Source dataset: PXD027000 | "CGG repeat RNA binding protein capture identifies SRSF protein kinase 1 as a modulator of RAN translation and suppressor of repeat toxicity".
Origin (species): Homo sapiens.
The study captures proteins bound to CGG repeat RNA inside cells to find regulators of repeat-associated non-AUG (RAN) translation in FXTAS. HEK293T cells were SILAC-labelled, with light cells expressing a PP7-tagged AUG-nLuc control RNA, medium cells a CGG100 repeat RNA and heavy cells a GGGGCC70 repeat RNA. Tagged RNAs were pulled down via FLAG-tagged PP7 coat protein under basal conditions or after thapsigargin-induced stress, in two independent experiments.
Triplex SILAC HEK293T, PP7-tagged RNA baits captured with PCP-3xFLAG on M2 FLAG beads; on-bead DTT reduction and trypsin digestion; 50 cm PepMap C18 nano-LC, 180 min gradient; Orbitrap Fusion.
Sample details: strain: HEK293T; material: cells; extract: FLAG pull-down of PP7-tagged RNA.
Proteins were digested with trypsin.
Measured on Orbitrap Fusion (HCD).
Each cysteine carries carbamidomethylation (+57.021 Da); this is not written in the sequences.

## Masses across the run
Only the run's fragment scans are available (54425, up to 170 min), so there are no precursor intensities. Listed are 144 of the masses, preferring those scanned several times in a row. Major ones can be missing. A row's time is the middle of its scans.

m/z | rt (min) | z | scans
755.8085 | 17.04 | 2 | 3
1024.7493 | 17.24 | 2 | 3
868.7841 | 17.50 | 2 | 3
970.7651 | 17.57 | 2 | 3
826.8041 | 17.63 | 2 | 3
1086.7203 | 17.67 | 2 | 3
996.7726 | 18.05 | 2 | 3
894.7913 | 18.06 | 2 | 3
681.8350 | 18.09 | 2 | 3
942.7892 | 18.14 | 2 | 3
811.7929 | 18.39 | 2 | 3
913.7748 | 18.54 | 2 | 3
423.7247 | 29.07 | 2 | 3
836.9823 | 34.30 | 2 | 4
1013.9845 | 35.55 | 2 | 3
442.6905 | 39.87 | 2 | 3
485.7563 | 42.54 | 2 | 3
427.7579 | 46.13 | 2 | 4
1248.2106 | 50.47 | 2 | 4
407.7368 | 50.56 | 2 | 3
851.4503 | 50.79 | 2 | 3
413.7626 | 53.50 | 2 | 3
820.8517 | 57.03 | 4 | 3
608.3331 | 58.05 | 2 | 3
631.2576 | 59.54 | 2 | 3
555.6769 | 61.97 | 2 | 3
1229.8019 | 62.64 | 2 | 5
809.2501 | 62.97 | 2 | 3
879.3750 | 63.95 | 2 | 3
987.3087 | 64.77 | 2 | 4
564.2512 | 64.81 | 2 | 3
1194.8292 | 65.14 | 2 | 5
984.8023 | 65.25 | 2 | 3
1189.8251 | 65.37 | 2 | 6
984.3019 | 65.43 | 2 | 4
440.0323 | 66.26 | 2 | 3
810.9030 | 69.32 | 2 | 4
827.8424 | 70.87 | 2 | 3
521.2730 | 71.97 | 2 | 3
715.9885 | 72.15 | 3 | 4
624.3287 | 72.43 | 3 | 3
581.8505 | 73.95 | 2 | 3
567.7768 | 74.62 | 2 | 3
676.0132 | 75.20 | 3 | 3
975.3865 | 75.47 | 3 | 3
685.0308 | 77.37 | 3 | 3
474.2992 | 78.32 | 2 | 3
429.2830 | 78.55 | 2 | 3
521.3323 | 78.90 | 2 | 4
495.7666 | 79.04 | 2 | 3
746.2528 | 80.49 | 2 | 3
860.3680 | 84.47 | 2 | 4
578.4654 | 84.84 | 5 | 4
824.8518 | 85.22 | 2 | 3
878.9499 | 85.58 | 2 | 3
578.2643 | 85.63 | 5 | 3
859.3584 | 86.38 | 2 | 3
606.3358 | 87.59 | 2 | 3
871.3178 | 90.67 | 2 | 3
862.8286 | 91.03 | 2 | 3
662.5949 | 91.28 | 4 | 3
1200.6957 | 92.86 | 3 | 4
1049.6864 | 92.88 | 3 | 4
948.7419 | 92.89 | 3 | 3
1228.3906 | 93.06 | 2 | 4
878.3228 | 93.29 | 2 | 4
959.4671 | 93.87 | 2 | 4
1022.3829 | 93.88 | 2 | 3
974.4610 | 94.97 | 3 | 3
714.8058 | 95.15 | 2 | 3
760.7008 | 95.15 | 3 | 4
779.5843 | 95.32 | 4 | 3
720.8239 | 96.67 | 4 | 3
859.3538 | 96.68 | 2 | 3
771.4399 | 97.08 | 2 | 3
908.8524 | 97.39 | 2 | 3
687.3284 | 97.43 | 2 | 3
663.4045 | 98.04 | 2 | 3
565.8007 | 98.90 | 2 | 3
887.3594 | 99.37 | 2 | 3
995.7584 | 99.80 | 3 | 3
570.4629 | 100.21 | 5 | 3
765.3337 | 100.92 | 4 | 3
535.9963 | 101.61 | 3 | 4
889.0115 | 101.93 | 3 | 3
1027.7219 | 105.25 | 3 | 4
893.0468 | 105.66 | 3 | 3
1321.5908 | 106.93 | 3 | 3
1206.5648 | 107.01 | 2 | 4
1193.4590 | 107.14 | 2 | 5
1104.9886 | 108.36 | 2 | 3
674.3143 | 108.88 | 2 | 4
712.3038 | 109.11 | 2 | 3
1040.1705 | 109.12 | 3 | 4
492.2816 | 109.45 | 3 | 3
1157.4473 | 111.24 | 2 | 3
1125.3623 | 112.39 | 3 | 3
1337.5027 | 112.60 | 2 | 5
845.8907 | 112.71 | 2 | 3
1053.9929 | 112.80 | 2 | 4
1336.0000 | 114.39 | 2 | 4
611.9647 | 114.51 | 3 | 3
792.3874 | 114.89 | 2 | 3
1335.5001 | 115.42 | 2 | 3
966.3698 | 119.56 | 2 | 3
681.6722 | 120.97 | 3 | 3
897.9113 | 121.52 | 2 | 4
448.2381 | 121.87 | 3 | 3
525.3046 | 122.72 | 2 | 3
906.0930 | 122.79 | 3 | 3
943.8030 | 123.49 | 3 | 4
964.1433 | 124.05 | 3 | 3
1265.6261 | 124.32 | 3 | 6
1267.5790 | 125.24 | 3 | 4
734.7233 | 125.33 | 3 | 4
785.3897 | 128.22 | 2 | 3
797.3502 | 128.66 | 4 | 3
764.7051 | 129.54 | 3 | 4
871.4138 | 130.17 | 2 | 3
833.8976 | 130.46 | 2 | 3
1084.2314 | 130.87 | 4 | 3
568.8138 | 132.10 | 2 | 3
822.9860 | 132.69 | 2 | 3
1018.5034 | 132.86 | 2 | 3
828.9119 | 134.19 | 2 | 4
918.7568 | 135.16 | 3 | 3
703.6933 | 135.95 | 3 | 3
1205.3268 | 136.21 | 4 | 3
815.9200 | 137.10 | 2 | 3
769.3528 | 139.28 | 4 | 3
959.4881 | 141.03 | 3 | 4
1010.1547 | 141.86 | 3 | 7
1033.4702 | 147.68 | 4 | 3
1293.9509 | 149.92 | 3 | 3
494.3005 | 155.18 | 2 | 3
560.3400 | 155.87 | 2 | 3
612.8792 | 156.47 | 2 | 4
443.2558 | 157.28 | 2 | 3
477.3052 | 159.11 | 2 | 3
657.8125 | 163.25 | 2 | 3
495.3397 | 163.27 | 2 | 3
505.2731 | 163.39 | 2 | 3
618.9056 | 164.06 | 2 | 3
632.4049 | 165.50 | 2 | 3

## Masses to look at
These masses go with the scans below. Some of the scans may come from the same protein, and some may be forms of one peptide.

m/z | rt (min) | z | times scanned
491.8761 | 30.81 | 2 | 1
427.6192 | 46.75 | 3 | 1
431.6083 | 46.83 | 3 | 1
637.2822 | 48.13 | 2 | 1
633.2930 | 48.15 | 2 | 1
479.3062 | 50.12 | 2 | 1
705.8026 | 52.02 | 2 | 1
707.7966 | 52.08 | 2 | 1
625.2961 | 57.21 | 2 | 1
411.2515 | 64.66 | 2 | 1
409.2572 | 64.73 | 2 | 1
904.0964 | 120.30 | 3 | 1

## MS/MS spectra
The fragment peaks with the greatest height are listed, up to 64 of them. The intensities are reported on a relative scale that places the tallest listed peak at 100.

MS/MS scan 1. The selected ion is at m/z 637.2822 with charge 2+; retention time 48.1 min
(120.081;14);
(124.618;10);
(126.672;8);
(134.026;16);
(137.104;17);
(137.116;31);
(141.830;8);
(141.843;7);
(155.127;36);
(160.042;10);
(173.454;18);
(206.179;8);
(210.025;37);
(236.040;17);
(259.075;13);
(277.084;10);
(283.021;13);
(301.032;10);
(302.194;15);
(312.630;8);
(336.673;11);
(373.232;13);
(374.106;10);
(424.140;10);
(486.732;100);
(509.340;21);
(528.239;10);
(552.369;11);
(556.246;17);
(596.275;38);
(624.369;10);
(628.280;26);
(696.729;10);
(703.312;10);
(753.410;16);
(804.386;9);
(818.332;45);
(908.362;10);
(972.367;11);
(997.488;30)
Assignments:
- F immonium, 120.081
- y(1)-H2O, 137.116
- y(1), 155.127
- b(2)-H2O, 259.075
- b(2), 277.084
- y(2), 302.194
- y(3), 373.232
- b(3)-H2O, 374.106
- y(4), 509.340
- y(5), 624.369
- precursor-H2O++, 628.280
- y(6), 753.410
- b(8), 972.367
- y(8), 997.488
Likeliest peptide: EM[Oxidation]DEEDK[Label:13C(6)15N(2)]AFK[Label:13C(6)15N(2)]
How sure: almost certain
Protein: Translation machinery-associated protein 7 (TMA7, Q9Y2S6)

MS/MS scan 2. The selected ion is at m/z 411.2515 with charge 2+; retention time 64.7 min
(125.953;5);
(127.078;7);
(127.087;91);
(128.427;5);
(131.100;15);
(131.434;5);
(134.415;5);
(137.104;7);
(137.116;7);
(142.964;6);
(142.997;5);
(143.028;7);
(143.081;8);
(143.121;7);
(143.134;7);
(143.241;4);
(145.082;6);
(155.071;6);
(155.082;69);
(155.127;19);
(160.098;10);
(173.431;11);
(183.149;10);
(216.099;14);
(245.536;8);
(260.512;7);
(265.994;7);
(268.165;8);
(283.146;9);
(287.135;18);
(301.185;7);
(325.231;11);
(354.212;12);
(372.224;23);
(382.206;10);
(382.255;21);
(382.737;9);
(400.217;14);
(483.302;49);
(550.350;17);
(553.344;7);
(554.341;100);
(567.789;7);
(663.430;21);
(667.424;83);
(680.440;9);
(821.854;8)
Assignments:
- a(2), 127.087
- y(1)-H2O, 137.116
- b(2), 155.082
- y(1), 155.127
- int TGG, 216.099
- b(3), 268.165
- int ATGG, 287.135
- y(3), 325.231
- y(4), 382.255
- y(8)++, 382.737
- y(5), 483.302
- y(6), 554.341
- y(7), 667.424
Likeliest peptide: GPLATGGIK[Label:13C(6)15N(2)]
How sure: almost certain
Protein: Translation machinery-associated protein 7 (TMA7, Q9Y2S6) (or a close relative)

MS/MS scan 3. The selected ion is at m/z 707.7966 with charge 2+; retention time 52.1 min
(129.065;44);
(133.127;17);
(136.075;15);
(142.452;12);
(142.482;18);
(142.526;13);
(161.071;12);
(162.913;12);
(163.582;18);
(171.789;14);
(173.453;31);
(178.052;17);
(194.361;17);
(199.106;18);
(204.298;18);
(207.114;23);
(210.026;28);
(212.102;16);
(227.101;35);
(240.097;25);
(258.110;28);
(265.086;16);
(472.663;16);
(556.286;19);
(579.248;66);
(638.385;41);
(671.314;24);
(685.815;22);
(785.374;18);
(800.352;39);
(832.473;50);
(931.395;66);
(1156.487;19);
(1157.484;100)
Assignments:
- b(2)-H2O, 240.097
- b(2), 258.110
- y(5), 556.286
- y(10)++, 579.248
- y(6), 671.314
- y(7), 800.352
- y(8), 931.395
- y(10), 1157.484
Likeliest peptide: EQPEMEDANSEK[Label:13C(6)15N(2)]
How sure: highly likely
Protein: Serine/threonine-protein kinase PRP4 homolog (PRP4K, Q13523)

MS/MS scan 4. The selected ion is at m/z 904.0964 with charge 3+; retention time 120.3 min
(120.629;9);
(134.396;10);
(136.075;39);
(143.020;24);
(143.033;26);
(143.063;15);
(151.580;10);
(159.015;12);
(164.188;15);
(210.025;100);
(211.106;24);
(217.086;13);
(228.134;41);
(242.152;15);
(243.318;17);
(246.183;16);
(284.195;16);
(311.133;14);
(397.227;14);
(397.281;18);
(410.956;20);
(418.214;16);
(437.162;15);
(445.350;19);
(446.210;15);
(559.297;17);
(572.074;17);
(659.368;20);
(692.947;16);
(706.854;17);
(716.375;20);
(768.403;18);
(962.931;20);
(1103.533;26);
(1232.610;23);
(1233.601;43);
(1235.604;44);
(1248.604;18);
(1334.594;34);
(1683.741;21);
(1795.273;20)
Assignments:
- Y immonium, 136.075
- b(2)-NH3, 211.106
- b(2), 228.134
- int GLI, 284.195
- int GLIL, 397.281
- y(5), 659.368
- y(6), 716.375
- b(8)-H2O, 768.403
- y(17)++, 962.931
- y(9), 1103.533
- y(12), 1334.594
- y(15), 1683.741
Likeliest peptide: VQSGMGLILQGYESGSEEEGEIHEK[Label:2H(4)]
How sure: highly likely
Protein: Serine/threonine-protein kinase PRP4 homolog (PRP4K, Q13523)

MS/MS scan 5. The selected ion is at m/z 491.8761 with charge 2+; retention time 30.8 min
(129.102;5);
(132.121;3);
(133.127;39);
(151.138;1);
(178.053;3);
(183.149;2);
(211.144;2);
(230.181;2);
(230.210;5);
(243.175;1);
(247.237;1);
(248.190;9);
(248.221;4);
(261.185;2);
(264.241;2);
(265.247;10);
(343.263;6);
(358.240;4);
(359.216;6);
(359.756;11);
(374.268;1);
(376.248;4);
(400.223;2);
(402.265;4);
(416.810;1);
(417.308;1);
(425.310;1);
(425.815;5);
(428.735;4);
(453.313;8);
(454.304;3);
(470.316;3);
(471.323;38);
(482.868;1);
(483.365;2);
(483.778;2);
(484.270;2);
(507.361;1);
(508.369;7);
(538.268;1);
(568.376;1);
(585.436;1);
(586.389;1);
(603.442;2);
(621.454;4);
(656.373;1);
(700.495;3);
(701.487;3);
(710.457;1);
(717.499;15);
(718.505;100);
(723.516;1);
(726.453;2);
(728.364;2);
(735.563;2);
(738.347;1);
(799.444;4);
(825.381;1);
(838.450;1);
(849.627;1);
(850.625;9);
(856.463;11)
Assignments:
- y(1)-H2O, 133.127
- y(1), 151.138
- int PL-CO, 183.149
- int PL, 211.144
- y(2)-H2O, 230.181
- b(2)-H2O, 247.237
- y(2), 248.190
- b(2)-NH3, 248.221
- int K[Label:2H(4)]Q, 261.185
- b(2), 265.247
- int K[Label:2H(4)]PL, 343.263
- y(3)-H2O, 358.240
- y(6)++, 359.756
- int LK[Label:2H(4)]Q, 374.268
- y(3), 376.248
- b(7)++, 416.810
- y(7)-NH3++, 417.308
- y(7)++, 425.815
- int PLK[Label:2H(4)]Q, 471.323
- precursor-H2O++, 482.868
- precursor-NH3++, 483.365
- y(4), 508.369
- int PLK[Label:2H(4)]QP, 568.376
- y(5), 621.454
- y(6), 718.505
- b(6), 735.563
- y(7), 850.625
Likeliest peptide: K[Label:2H(4)]K[Label:2H(4)]PLK[Label:2H(4)]QPK[Label:2H(4)]
How sure: almost certain
Protein: Translation machinery-associated protein 7 (TMA7, Q9Y2S6)

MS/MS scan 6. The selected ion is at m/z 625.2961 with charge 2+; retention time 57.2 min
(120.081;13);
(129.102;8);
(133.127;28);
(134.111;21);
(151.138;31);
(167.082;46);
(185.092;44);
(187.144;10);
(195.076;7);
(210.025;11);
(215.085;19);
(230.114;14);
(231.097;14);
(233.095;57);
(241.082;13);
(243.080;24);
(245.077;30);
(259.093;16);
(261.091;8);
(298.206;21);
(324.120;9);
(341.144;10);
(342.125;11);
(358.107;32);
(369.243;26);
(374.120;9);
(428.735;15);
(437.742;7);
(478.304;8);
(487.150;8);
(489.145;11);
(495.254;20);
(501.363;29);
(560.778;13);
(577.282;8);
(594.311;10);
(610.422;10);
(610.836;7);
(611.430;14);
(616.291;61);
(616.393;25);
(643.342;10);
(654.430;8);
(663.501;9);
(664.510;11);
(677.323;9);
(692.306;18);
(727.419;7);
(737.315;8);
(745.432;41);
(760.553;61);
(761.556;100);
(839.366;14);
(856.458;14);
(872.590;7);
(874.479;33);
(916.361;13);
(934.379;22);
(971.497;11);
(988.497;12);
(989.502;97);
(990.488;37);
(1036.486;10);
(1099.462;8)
Assignments:
- F immonium, 120.081
- y(1)-H2O, 133.127
- y(1)-NH3, 134.111
- y(1), 151.138
- int EE-CO, 231.097
- a(2), 233.095
- int EE-H2O, 241.082
- b(2)-H2O, 243.080
- int DE, 245.077
- int EE, 259.093
- b(2), 261.091
- y(2), 298.206
- b(3)-H2O, 358.107
- y(3), 369.243
- int DEE, 374.120
- y(7)-H2O++, 428.735
- y(7)++, 437.742
- b(4)-H2O, 487.150
- int DEED, 489.145
- y(8)++, 495.254
- y(4), 501.363
- y(9)++, 560.778
- precursor-H2O++, 616.291
- y(5), 616.393
- y(6)-H2O, 727.419
- y(6), 745.432
- y(7)-H2O, 856.458
- y(7), 874.479
- b(8)-H2O, 934.379
- y(8)-H2O, 971.497
- y(8), 989.502
- b(9), 1099.462
Likeliest peptide: EMDEEDK[Label:2H(4)]AFK[Label:2H(4)]
How sure: almost certain
Protein: Translation machinery-associated protein 7 (TMA7, Q9Y2S6)

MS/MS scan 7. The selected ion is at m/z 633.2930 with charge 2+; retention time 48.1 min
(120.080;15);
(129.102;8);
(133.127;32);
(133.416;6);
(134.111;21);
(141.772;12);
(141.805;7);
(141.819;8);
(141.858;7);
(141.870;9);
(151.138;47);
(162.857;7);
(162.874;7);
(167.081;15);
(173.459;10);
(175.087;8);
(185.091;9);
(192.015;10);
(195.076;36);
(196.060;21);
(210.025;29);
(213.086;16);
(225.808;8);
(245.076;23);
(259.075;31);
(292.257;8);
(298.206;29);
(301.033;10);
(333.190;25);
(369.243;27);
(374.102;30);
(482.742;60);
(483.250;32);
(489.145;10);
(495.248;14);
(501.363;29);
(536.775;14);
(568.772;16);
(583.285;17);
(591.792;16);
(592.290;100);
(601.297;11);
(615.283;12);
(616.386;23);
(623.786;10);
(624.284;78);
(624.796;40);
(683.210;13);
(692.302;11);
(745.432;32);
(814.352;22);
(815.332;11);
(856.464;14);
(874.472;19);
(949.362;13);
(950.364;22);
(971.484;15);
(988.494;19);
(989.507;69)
Against scan 6, this peptide measures about 15.99 Da heavier. Shared peaks include scan 6's y(1), y(2), y(3), y(4), y(5), y(6), y(7) and y(8). Shifted by that mass, divided by the ion's charge: scan 6's y(9)++ to 568.772.
Assignments:
- F immonium, 120.080
- y(1)-H2O, 133.127
- y(1)-NH3, 134.111
- y(1), 151.138
- b(2)-CH4SO, 213.086
- int DE, 245.076
- b(2)-H2O, 259.075
- y(2), 298.206
- y(3), 369.243
- b(3)-H2O, 374.102
- int DEED, 489.145
- y(4), 501.363
- y(9)-CH4SO++, 536.775
- y(9)++, 568.772
- precursor-CH4SO++, 601.297
- y(5), 616.386
- precursor-H2O++, 624.284
- y(6), 745.432
- y(7)-H2O, 856.464
- y(7), 874.472
- b(8)-H2O, 950.364
- y(8)-H2O, 971.484
- y(8), 989.507
Likeliest peptide: EM[Oxidation]DEEDK[Label:2H(4)]AFK[Label:2H(4)]
How sure: almost certain
Protein: Translation machinery-associated protein 7 (TMA7, Q9Y2S6)

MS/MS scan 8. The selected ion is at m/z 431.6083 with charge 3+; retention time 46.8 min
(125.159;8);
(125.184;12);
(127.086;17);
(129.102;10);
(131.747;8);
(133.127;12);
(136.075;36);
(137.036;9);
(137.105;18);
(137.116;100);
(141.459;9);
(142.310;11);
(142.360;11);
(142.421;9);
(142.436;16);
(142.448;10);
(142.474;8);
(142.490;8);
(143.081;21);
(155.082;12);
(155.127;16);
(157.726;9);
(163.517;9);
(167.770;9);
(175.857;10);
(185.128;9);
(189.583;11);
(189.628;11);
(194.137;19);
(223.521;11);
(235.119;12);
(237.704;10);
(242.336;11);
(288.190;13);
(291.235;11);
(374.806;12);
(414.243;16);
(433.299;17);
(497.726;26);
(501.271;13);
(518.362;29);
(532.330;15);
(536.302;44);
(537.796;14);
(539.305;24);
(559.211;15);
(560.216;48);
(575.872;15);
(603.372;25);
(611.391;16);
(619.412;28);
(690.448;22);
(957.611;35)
Assignments:
- y(1)-H2O, 137.116
- b(2), 143.081
- y(1), 155.127
- y(2), 291.235
- y(5), 518.362
- y(12)++, 575.872
- b(7), 603.372
- y(13)++, 611.391
- y(6), 619.412
- y(7), 690.448
- y(10), 957.611
Likeliest peptide: AAGK[Label:13C(6)15N(2)]GPLATGGIK[Label:13C(6)15N(2)]K[Label:13C(6)15N(2)]
How sure: almost certain
Protein: Translation machinery-associated protein 7 (TMA7, Q9Y2S6)

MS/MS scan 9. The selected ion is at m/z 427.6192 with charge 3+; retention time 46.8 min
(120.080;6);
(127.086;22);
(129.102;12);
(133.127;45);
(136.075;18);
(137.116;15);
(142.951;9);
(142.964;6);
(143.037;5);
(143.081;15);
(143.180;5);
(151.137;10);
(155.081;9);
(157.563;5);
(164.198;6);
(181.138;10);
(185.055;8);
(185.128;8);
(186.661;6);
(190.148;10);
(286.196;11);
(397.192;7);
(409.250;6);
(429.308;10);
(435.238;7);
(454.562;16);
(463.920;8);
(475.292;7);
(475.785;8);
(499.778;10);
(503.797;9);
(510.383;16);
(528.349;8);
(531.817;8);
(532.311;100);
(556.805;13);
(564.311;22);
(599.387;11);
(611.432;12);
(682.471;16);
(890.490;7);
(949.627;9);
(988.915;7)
Assignments:
- y(1)-H2O, 133.127
- b(2), 143.081
- y(1), 151.137
- y(5), 510.383
- b(7), 599.387
- y(6), 611.432
- y(7), 682.471
- y(10), 949.627
Likeliest peptide: AAGK[Label:2H(4)]GPLATGGIK[Label:2H(4)]K[Label:2H(4)]
How sure: highly likely
Protein: Translation machinery-associated protein 7 (TMA7, Q9Y2S6)

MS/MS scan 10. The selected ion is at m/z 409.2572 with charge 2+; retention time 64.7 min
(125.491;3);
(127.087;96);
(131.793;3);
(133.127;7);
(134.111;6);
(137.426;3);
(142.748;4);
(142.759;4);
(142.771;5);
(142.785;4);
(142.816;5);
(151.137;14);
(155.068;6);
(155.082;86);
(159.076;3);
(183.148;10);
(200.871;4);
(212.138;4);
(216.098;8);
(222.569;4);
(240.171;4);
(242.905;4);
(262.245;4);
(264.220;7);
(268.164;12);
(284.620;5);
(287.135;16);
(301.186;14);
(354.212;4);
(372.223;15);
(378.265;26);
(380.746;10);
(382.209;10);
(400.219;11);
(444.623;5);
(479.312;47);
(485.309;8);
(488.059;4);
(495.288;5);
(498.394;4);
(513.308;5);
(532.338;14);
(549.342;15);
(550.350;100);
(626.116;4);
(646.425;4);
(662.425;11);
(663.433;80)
Against scan 2, the neutral mass is about 3.99 Da lighter. The peaks in common include scan 2's b(2) and b(3). Moved by the same mass: scan 2's y(1) to 151.137, y(4) to 378.265, y(5) to 479.312, y(6) to 550.350, y(7) to 663.433.
Assignments:
- a(2), 127.087
- y(1)-H2O, 133.127
- y(1)-NH3, 134.111
- y(1), 151.137
- b(2), 155.082
- int TG, 159.076
- int TGG, 216.098
- a(3), 240.171
- y(2), 264.220
- b(3), 268.164
- int ATGG, 287.135
- y(4), 378.265
- y(8)++, 380.746
- y(5), 479.312
- y(6)-H2O, 532.338
- y(6), 550.350
- y(7), 663.433
Likeliest peptide: GPLATGGIK[Label:2H(4)]
How sure: almost certain
Protein: Translation machinery-associated protein 7 (TMA7, Q9Y2S6) (or a close relative)

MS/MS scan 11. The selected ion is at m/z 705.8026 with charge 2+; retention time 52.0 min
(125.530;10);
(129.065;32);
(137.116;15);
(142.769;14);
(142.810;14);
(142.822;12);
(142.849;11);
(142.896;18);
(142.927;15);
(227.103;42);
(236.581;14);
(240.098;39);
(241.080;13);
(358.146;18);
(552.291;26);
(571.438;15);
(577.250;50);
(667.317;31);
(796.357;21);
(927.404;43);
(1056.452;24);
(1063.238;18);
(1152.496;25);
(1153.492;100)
Against scan 3, the neutral mass is about 3.99 Da lighter. Moved by the same mass: that scan's y(5) to 552.291, y(6) to 667.317, y(7) to 796.357, y(8) to 927.404, y(10) to 1153.492.
Assignments:
- int PE, 227.103
- b(2)-H2O, 240.098
- b(2)-NH3, 241.080
- y(5), 552.291
- y(10)++, 577.250
- y(6), 667.317
- y(7), 796.357
- y(8), 927.404
- y(9), 1056.452
- y(10), 1153.492
Likeliest peptide: EQPEMEDANSEK[Label:2H(4)]
How sure: almost certain
Protein: Serine/threonine-protein kinase PRP4 homolog (PRP4K, Q13523)

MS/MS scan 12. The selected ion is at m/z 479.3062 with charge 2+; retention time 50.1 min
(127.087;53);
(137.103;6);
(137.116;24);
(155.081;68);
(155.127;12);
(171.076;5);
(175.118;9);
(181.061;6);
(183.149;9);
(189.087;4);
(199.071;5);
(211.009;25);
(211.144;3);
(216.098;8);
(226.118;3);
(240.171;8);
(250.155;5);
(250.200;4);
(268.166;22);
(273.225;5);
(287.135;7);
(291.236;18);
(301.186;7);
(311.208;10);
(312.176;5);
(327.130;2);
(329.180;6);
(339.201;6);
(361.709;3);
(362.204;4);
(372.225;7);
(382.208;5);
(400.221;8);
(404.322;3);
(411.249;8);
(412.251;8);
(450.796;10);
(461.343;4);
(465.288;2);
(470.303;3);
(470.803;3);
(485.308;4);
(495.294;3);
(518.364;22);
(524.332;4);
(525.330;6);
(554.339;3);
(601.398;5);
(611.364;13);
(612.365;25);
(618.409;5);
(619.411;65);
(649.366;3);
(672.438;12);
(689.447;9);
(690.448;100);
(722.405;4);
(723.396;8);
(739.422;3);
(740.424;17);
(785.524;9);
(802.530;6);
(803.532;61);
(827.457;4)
Compared with scan 2, the neutral mass is about 136.11 Da heavier. The peaks in common include that scan's b(2), b(3) and y(1). Moved by the same mass: scan 2's y(3) to 461.343 (y(4) here), y(4) to 518.364 (y(5) here), y(5) to 619.411 (y(6) here), y(6) to 690.448 (y(7) here), y(7) to 803.532 (y(8) here).
Assignments:
- a(2), 127.087
- y(1)-H2O, 137.116
- b(2), 155.081
- y(1), 155.127
- int PL-CO, 183.149
- int PL, 211.144
- int TGG, 216.098
- a(3), 240.171
- b(3)-H2O, 250.155
- int IK[Label:13C(6)15N(2)], 250.200
- b(3), 268.166
- y(2)-H2O, 273.225
- int ATGG, 287.135
- y(2), 291.236
- a(4), 311.208
- int TGGI, 329.180
- b(4), 339.201
- y(3), 404.322
- y(9)++, 450.796
- y(4), 461.343
- precursor-H2O++, 470.303
- precursor-H2O++ iso1, 470.803
- y(5), 518.364
- y(6)-H2O, 601.398
- y(6), 619.411
- b(8)-H2O, 649.366
- y(7)-H2O, 672.438
- y(7), 690.448
- y(8)-H2O, 785.524
- y(8), 803.532
Likeliest peptide: GPLATGGIK[Label:13C(6)15N(2)]K[Label:13C(6)15N(2)]
How sure: almost certain
Protein: Translation machinery-associated protein 7 (TMA7, Q9Y2S6) (or a close relative)

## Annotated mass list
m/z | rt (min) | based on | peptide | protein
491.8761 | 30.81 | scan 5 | K[Label:2H(4)]K[Label:2H(4)]PLK[Label:2H(4)]QPK[Label:2H(4)] | TMA7
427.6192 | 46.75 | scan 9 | AAGK[Label:2H(4)]GPLATGGIK[Label:2H(4)]K[Label:2H(4)] | TMA7
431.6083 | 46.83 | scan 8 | AAGK[Label:13C(6)15N(2)]GPLATGGIK[Label:13C(6)15N(2)]K[Label:13C(6)15N(2)] | TMA7
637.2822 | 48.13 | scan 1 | EM[Oxidation]DEEDK[Label:13C(6)15N(2)]AFK[Label:13C(6)15N(2)] | TMA7
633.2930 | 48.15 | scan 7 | EM[Oxidation]DEEDK[Label:2H(4)]AFK[Label:2H(4)] | TMA7
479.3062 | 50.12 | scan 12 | GPLATGGIK[Label:13C(6)15N(2)]K[Label:13C(6)15N(2)] | TMA7 (or a close relative)
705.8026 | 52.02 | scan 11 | EQPEMEDANSEK[Label:2H(4)] | PRP4K
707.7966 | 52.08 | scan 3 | EQPEMEDANSEK[Label:13C(6)15N(2)] | PRP4K
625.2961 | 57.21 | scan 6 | EMDEEDK[Label:2H(4)]AFK[Label:2H(4)] | TMA7
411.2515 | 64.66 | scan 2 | GPLATGGIK[Label:13C(6)15N(2)] | TMA7 (or a close relative)
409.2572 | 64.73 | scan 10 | GPLATGGIK[Label:2H(4)] | TMA7 (or a close relative)
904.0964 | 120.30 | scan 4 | VQSGMGLILQGYESGSEEEGEIHEK[Label:2H(4)] | PRP4K

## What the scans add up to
- Scans 1, 2, 5, 6, 7, 8, 9, 10 and 12: 5 peptides of Translation machinery-associated protein 7 (TMA7, Q9Y2S6). These scans cover residues 9-16, 21-30 and 47-60 of its 64 residues. 2 of the peptides could also come from a close relative.
- Scans 3, 4 and 11: 2 peptides of Serine/threonine-protein kinase PRP4 homolog (PRP4K, Q13523). These scans cover residues 11-22 and 129-153 of its 1007 residues.